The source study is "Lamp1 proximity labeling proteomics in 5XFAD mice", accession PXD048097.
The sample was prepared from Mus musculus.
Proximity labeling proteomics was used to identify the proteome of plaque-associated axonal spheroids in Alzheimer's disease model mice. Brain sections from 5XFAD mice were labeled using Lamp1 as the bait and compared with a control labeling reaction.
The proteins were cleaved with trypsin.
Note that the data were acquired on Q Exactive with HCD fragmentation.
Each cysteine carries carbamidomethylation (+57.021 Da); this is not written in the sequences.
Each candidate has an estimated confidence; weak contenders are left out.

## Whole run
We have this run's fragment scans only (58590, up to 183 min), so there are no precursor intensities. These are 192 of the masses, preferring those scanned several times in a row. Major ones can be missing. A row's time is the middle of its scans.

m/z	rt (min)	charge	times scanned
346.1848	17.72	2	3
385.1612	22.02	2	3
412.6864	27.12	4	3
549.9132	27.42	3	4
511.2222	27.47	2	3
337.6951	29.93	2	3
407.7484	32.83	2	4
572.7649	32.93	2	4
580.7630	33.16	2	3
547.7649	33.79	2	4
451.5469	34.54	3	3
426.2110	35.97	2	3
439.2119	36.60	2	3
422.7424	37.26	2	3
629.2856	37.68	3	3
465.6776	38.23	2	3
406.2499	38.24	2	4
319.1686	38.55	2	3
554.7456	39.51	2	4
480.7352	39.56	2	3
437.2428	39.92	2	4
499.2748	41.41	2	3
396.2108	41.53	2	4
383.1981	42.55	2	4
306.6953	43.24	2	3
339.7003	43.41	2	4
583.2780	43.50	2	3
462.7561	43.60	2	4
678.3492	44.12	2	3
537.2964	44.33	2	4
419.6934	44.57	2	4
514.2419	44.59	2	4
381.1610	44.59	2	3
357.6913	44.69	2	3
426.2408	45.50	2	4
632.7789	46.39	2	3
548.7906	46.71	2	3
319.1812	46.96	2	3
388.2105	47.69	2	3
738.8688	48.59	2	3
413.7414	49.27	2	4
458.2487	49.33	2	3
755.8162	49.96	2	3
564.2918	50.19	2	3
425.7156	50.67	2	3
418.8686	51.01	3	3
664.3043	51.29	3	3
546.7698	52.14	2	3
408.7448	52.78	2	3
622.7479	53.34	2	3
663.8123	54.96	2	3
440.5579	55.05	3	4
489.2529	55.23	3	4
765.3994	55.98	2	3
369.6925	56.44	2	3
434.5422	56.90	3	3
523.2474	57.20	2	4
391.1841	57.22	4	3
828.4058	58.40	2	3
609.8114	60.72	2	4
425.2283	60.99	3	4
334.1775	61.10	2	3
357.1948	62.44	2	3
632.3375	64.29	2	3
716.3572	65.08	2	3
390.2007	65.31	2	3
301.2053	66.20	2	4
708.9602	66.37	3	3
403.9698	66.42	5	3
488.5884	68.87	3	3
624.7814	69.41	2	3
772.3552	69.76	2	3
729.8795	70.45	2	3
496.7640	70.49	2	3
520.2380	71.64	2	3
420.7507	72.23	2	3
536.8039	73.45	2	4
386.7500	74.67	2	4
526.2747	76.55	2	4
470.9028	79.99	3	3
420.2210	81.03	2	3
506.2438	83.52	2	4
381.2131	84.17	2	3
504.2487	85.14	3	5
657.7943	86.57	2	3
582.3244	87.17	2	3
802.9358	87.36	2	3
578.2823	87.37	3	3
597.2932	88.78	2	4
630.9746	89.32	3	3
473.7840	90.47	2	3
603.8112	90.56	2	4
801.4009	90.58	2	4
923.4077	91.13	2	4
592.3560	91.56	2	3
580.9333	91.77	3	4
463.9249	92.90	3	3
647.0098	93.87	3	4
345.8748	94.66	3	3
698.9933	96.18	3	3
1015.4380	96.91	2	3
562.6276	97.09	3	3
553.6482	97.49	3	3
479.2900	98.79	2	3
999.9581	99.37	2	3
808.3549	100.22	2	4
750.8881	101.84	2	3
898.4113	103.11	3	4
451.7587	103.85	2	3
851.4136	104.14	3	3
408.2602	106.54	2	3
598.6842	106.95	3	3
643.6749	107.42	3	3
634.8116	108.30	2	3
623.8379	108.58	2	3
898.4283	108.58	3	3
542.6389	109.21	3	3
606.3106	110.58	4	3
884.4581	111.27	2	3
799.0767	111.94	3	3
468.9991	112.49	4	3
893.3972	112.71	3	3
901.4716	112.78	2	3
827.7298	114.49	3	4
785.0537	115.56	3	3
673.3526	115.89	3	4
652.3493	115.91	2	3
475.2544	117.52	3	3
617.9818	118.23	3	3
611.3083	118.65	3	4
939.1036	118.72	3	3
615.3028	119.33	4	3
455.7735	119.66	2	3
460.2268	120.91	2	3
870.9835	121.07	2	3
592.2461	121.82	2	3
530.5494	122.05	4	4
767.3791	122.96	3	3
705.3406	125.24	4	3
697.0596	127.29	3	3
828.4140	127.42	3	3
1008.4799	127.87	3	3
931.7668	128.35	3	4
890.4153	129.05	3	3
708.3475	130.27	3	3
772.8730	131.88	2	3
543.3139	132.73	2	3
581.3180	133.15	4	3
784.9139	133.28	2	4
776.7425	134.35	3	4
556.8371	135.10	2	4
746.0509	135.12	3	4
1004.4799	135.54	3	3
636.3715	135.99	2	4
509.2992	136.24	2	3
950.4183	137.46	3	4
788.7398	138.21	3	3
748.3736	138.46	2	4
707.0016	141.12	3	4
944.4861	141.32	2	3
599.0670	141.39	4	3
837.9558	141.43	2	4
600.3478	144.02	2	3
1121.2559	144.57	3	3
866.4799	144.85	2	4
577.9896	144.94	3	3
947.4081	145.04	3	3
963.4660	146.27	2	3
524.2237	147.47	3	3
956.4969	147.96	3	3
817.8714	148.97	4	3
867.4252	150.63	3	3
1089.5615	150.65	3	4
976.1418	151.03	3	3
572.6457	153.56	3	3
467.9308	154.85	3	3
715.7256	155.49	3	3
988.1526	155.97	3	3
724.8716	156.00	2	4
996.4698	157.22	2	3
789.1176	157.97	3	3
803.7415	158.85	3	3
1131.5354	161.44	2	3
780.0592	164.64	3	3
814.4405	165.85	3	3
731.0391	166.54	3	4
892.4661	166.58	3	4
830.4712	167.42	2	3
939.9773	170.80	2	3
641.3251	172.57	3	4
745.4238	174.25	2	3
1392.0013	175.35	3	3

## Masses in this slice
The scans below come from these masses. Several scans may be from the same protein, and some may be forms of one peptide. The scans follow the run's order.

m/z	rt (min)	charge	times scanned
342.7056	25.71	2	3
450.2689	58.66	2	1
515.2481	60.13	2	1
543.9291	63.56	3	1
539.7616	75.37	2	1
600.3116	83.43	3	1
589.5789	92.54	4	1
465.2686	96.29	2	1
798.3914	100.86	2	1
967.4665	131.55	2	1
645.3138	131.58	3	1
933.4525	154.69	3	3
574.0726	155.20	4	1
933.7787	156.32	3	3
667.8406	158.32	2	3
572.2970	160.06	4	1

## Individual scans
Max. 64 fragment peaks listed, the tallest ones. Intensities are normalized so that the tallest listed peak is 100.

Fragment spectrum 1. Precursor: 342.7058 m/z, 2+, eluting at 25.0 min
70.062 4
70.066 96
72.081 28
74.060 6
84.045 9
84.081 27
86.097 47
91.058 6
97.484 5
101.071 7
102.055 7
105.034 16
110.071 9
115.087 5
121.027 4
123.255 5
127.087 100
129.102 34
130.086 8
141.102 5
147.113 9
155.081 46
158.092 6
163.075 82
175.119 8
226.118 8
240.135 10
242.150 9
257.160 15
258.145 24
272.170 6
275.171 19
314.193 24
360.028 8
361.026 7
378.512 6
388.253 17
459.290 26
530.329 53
Peak annotations: 147.113 = y_1, 275.171 = y_2, 388.253 = y_3, 459.290 = y_4, 530.329 = y_5, 314.193 = y_6²⁺, 155.081 = b_2, 226.118 = b_3, 129.102 = y_1-H2O, 130.086 = y_1-NH3, 257.160 = y_2-H2O, 258.145 = y_2-NH3, 127.087 = a_2, 240.135 = int PAA, 242.150 = int IQ, 70.066 = immonium P, 84.045 = immonium Q-NH3, 84.081 = immonium K-NH3, 86.097 = immonium L/I, 101.071 = immonium Q
Candidate: GPAAIQK - high

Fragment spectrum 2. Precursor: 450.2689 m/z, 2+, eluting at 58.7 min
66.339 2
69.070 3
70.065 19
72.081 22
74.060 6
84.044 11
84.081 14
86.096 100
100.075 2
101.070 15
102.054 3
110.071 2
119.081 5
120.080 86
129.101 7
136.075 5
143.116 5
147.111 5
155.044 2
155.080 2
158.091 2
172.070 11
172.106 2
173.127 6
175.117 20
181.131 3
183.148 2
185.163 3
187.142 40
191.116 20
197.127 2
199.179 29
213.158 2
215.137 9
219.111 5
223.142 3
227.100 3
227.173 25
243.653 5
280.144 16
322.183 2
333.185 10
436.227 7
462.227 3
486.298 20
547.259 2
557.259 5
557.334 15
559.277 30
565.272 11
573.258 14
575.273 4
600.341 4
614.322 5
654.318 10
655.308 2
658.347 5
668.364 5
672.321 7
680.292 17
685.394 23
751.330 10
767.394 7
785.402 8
Peak annotations: 175.117 = y_1, 486.298 = y_4, 243.653 = y_4²⁺, 557.334 = y_5, 685.394 = y_6, 215.137 = b_2, 158.091 = y_1-NH3, 668.364 = y_6-NH3, 197.127 = b_2-H2O, 74.060 = a_1, 187.142 = a_2, 70.065 = immonium P, 84.044 = immonium Q-NH3, 86.096 = immonium L/I, 101.070 = immonium Q
Candidate: TLQAPLTR - high

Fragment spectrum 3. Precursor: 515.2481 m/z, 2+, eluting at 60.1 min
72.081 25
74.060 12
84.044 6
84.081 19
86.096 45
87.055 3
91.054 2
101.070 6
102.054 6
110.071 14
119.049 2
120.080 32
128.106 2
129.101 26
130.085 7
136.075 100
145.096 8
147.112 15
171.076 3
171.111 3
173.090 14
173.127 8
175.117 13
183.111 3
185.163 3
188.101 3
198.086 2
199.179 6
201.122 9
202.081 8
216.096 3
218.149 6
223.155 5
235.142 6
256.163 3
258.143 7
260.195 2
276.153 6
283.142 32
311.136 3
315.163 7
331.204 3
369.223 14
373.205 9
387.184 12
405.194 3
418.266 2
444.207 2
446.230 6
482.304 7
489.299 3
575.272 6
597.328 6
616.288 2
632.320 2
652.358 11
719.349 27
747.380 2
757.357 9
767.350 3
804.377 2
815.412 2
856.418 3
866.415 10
Peak annotations: 147.112 = y_1, 276.153 = y_2, 405.194 = y_3, 632.320 = y_5, 719.349 = y_6, 866.415 = y_7, 311.136 = b_2, 129.101 = y_1-H2O, 130.085 = y_1-NH3, 258.143 = y_2-H2O, 387.184 = y_3-H2O, 283.142 = a_2, 202.081 = int SN, 315.163 = int SNI, 444.207 = int SNIE, 84.044 = immonium E-H2O, 84.081 = immonium K-NH3, 86.096 = immonium L/I, 87.055 = immonium N, 102.054 = immonium E, 120.080 = immonium F, 136.075 = immonium Y
Candidate: YFSNIEEK - high

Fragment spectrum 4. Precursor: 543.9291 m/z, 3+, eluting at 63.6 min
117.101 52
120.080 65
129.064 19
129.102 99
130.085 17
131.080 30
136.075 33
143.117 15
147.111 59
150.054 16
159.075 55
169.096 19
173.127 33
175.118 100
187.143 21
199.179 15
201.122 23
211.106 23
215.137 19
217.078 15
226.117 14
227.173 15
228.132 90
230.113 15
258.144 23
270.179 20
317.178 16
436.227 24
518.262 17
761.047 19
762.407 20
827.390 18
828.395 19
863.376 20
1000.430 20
Peak annotations: no assignments
Candidate: no confident match

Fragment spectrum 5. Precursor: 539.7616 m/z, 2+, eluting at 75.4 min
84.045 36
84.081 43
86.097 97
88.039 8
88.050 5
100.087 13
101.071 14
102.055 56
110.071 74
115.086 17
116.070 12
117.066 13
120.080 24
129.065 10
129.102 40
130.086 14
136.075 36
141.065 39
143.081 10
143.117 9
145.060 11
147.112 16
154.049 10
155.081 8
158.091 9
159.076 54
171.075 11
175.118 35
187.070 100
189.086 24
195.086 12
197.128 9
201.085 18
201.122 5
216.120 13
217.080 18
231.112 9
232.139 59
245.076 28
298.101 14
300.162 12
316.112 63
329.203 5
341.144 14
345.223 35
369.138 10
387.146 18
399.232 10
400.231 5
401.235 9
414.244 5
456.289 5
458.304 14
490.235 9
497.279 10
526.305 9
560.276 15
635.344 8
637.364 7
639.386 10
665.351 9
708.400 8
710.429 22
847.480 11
Peak annotations: 175.118 = y_1, 232.139 = y_2, 345.223 = y_3, 187.070 = b_2, 316.112 = b_3, 387.146 = b_4, 158.091 = y_1-NH3, 298.101 = b_3-H2O, 369.138 = b_4-H2O, 102.055 = a_1, 159.076 = a_2, 201.085 = int EA, 201.122 = int TV, 84.045 = immonium E-H2O, 86.097 = immonium L/I
Candidate: EGEAM[Oxidation]TVLGR - high

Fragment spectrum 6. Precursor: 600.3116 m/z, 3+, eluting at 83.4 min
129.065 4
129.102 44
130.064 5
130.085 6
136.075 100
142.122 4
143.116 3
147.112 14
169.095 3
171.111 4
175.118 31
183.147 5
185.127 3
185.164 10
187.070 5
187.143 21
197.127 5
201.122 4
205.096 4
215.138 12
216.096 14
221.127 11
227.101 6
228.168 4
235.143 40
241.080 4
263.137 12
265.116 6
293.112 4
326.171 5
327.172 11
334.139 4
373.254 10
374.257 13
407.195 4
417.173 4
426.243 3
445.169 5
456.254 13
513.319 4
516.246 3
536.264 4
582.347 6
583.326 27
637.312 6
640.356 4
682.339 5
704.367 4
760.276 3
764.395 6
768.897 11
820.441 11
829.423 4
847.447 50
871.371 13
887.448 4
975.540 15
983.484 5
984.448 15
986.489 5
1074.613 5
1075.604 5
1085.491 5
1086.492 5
Peak annotations: 147.112 = y_1, 536.264 = y_5, 637.312 = y_6, 847.447 = y_8, 975.540 = y_9, 1074.613 = y_10, 704.367 = y_13²⁺, 768.897 = y_14²⁺, 263.137 = b_2, 129.102 = y_1-H2O, 130.085 = y_1-NH3, 235.143 = a_2, 334.139 = int EGF, 136.075 = immonium Y
Candidate: VYEEGFVKPLTTSSNK - high

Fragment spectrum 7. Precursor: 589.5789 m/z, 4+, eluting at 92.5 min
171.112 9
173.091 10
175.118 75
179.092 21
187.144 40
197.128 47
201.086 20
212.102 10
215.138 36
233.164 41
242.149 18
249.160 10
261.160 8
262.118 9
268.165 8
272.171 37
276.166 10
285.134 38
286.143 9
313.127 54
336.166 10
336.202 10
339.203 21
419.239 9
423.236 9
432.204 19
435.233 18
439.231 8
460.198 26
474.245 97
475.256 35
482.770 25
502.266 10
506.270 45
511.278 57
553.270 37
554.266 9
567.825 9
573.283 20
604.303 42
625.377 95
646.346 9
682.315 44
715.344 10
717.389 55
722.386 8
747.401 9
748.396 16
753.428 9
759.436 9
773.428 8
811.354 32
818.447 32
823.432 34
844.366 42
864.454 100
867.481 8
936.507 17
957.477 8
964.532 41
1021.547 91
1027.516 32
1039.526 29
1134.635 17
Peak annotations: 175.118 = y_1, 272.171 = y_2, 625.377 = y_5, 753.428 = y_6, 867.481 = y_7, 964.532 = y_8, 482.770 = y_8²⁺, 1021.547 = y_9, 511.278 = y_9²⁺, 1134.635 = y_10, 567.825 = y_10²⁺, 818.447 = y_14²⁺, 936.507 = y_16²⁺, 215.138 = b_2, 197.128 = b_2-H2O, 268.165 = b_3-H2O, 187.144 = a_2, 336.166 = int PTH, 339.203 = int PLQ, 435.233 = int PTHV, 502.266 = int PLQY
Candidate: ITAPTHVPLQYIGPNQPQKPR - high

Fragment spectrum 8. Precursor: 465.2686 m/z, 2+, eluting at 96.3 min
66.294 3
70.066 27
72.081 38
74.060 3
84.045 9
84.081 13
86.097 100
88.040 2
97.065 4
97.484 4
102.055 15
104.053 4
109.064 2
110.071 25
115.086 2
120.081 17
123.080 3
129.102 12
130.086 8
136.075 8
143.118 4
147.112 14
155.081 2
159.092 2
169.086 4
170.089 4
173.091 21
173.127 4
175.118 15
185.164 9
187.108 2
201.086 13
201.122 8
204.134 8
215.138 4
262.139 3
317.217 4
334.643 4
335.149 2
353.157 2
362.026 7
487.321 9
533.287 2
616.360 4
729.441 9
Peak annotations: 147.112 = y_1, 204.134 = y_2, 317.217 = y_3, 487.321 = y_5, 616.360 = y_6, 729.441 = y_7, 201.086 = b_2, 129.102 = y_1-H2O, 130.086 = y_1-NH3, 187.108 = y_2-NH3, 173.091 = a_2, 84.045 = immonium E-H2O, 84.081 = immonium K-NH3, 86.097 = immonium L/I, 102.055 = immonium E
Candidate: AELEGLLGK - high

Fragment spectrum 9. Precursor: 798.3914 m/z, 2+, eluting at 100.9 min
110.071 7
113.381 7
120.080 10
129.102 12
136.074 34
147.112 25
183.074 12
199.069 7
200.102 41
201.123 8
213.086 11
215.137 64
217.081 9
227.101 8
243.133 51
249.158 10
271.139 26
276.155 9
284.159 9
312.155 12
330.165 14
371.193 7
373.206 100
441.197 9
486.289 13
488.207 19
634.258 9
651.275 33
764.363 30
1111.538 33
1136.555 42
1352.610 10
Peak annotations: 147.112 = y_1, 276.155 = y_2, 373.206 = y_3, 486.289 = y_4, 1136.555 = y_9, 1352.610 = y_11, 243.133 = b_2, 330.165 = b_3, 129.102 = y_1-H2O, 312.155 = b_3-H2O, 441.197 = b_4-H2O, 215.137 = a_2, 199.069 = int ES-H2O, 213.086 = int PD, 217.081 = int ES, 227.101 = int EP, 651.275 = int PDFQY, 120.080 = immonium F, 136.074 = immonium Y
Candidate: LESEPDFQYIPEK via the M+1 peak - high

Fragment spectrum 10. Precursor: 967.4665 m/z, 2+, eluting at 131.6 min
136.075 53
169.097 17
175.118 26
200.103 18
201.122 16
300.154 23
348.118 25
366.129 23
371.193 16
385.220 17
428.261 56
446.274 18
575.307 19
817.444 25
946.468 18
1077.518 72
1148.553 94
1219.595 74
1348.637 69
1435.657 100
Peak annotations: 175.118 = y_1, 446.274 = y_4, 575.307 = y_5, 817.444 = y_7, 946.468 = y_8, 1077.518 = y_9, 1148.553 = y_10, 1219.595 = y_11, 1348.637 = y_12, 1435.657 = y_13, 300.154 = b_3, 371.193 = b_4, 428.261 = y_4-H2O, 200.103 = int AQ, 201.122 = int TV
Candidate: LADAQSEAAMEEIEATVR - high

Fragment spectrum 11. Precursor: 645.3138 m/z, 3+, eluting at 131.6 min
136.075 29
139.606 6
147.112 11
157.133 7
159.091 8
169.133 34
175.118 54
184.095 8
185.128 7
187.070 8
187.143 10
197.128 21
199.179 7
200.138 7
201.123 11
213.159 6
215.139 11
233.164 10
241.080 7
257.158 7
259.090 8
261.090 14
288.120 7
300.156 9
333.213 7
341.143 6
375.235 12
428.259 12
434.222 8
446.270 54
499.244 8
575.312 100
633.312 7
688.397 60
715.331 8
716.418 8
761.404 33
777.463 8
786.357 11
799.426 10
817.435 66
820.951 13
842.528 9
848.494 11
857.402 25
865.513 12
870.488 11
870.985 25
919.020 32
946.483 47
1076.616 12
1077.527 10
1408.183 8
Same neutral mass as scan 10, at another charge and at about the same time. Shared peaks include that scan's b_3, y_1, y_4, y_5, y_7, y_8 and y_9.
Peak annotations: 175.118 = y_1, 375.235 = y_3, 446.270 = y_4, 575.312 = y_5, 688.397 = y_6, 817.435 = y_7, 946.483 = y_8, 1077.527 = y_9, 185.128 = b_2, 300.156 = b_3, 499.244 = b_5, 715.331 = b_7, 786.357 = b_8, 857.402 = b_9, 257.158 = y_2-NH3, 428.259 = y_4-H2O, 799.426 = y_7-H2O, 157.133 = a_2, 187.070 = int AD, 201.123 = int TV, 241.080 = int EE-H2O, 259.090 = int EE, 261.090 = int ME, 288.120 = int SEA
Candidate: LADAQSEAAMEEIEATVR - fairly high

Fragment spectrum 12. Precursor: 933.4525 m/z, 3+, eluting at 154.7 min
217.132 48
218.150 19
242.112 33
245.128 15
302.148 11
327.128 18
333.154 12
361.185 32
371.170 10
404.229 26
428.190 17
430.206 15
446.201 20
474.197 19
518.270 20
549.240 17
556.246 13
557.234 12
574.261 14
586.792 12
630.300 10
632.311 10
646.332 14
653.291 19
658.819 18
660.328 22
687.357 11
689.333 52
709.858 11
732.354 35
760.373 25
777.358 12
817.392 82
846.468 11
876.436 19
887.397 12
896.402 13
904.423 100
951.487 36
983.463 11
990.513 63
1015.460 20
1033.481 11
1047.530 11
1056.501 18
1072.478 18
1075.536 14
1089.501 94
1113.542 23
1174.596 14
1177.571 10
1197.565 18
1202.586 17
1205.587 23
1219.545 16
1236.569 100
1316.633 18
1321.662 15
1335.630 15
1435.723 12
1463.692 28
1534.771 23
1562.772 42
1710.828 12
Peak annotations: 218.150 = y_2, 404.229 = y_3, 518.270 = y_4, 632.311 = y_5, 689.333 = y_6, 760.373 = y_7, 817.392 = y_8, 904.423 = y_9, 1089.501 = y_11, 1236.569 = y_12, 1335.630 = y_13, 1056.501 = y_19²⁺, 1205.587 = y_22²⁺, 242.112 = b_3, 446.201 = b_5, 574.261 = b_6, 990.513 = b_9, 1202.586 = b_11, 1316.633 = b_12, 658.819 = b_12²⁺, 1463.692 = b_13, 732.354 = b_13²⁺, 1562.772 = b_14, 887.397 = y_9-NH3, 1015.460 = y_10-NH3, 1072.478 = y_11-NH3, 1219.545 = y_12-NH3, 896.402 = y_17-NH3²⁺, 371.170 = b_4-H2O, 428.190 = b_5-H2O, 556.246 = b_6-H2O, 557.234 = b_6-NH3, 1174.596 = a_11, 1534.771 = a_14, 217.132 = int PF-CO, 245.128 = int PF, 302.148 = int GPF, 327.128 = int PDN, 333.154 = int FGQ, 361.185 = int NFV, 430.206 = int PFGQ, 474.197 = int PDNF
Candidate: SGPFGQIFRPDNFVFGQSGAGNNWAK - high

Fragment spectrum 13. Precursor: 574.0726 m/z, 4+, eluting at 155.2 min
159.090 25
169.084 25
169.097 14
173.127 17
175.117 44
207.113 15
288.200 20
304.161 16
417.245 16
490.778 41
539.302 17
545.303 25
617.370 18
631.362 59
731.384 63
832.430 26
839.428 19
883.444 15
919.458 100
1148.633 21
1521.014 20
Peak annotations: 175.117 = y_1, 288.200 = y_2, 417.245 = y_3, 545.303 = y_4, 731.384 = y_5, 832.430 = y_6, 919.458 = y_7, 490.778 = b_9²⁺, 539.302 = b_10²⁺, 1148.633 = b_11, 631.362 = b_12²⁺, 169.097 = b_2-NH3, 159.090 = immonium W
Candidate: KGELRPADLPAIISTWQELR - high

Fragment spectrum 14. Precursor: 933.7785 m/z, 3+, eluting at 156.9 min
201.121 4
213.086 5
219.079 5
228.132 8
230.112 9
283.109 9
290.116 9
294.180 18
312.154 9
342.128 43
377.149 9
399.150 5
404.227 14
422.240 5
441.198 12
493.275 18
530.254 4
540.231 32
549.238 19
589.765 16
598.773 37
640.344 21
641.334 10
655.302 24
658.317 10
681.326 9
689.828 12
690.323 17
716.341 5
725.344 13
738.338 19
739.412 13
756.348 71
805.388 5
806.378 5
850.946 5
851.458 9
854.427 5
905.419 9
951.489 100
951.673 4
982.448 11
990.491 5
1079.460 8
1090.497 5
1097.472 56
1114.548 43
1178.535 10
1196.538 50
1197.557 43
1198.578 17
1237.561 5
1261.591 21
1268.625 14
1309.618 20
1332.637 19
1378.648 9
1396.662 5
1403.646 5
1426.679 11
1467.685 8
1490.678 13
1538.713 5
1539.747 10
Peak annotations: no assignments
Candidate: no peptide assigned

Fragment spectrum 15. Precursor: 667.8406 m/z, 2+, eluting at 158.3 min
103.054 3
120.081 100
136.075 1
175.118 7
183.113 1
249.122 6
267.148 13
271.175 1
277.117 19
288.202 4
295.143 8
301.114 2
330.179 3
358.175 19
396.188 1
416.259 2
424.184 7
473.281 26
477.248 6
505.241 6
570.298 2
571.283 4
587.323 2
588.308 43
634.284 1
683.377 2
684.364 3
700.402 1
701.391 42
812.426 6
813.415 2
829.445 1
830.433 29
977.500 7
Peak annotations: 175.118 = y_1, 288.202 = y_2, 416.259 = y_3, 830.433 = y_6, 277.117 = b_2, 271.175 = y_2-NH3, 812.426 = y_6-H2O, 813.415 = y_6-NH3, 249.122 = a_2, 120.081 = immonium F
Candidate: EFDIEREQLR - fairly high

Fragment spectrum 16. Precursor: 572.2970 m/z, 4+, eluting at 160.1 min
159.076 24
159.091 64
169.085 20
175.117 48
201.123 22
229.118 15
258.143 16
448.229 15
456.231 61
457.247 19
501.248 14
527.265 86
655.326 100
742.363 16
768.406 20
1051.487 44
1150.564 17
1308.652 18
Peak annotations: 175.117 = y_1, 456.231 = y_4, 527.265 = y_5, 655.326 = y_6, 768.406 = y_7, 159.076 = b_2, 258.143 = b_3, 201.123 = int DL-CO, 229.118 = int DL
Candidate: TGVFYLFHDLDPLLQASGHR - fairly high

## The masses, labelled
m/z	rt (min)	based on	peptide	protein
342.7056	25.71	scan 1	GPAAIQK	KRT9 of Homo sapiens (or a close relative), a contaminant
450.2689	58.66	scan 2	TLQAPLTR	Hscb
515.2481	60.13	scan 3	YFSNIEEK	Hscb
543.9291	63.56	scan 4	no label	-
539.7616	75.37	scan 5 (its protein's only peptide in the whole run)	EGEAM[Oxidation]TVLGR	Tbc1d9b (rests on one peptide)
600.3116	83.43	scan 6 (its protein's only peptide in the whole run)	VYEEGFVKPLTTSSNK	Ptpn4 (rests on one peptide)
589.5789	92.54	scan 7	ITAPTHVPLQYIGPNQPQKPR	Sars2
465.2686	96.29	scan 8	AELEGLLGK	Nudt13
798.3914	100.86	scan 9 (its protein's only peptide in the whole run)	LESEPDFQYIPEK via the M+1 peak	Ptpn4 (rests on one peptide)
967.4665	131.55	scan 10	LADAQSEAAMEEIEATVR	Hscb
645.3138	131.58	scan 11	LADAQSEAAMEEIEATVR	Hscb
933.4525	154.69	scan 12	SGPFGQIFRPDNFVFGQSGAGNNWAK	Tubb2a (or a close relative)
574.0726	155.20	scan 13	KGELRPADLPAIISTWQELR	Sars2
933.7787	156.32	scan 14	no label	-
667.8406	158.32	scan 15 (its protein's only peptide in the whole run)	EFDIEREQLR	Cttnbp2nl (rests on one peptide)
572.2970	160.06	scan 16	TGVFYLFHDLDPLLQASGHR	Nudt13

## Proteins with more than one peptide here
- Scans 2, 3, 10 and 11: 3 peptides of Iron-sulfur cluster co-chaperone protein HscB (Hscb, Q8K3A0). These scans cover residues 129-136, 171-188 and 219-226 of its 234 residues.
- Scans 6 and 9: 2 peptides of Tyrosine-protein phosphatase non-receptor type 4 (Ptpn4, Q9WU22). These scans cover residues 614-626 and 911-926 of its 926 residues.
- Scans 7 and 13: 2 peptides of Serine--tRNA ligase, mitochondrial (Sars2, Q9JJL8). These scans cover residues 78-97 and 490-510 of its 518 residues.
- Scans 8 and 16: 2 peptides of NAD(P)H pyrophosphatase NUDT13, mitochondrial (Nudt13, Q8JZU0). These scans cover residues 46-65 and 74-82 of its 352 residues.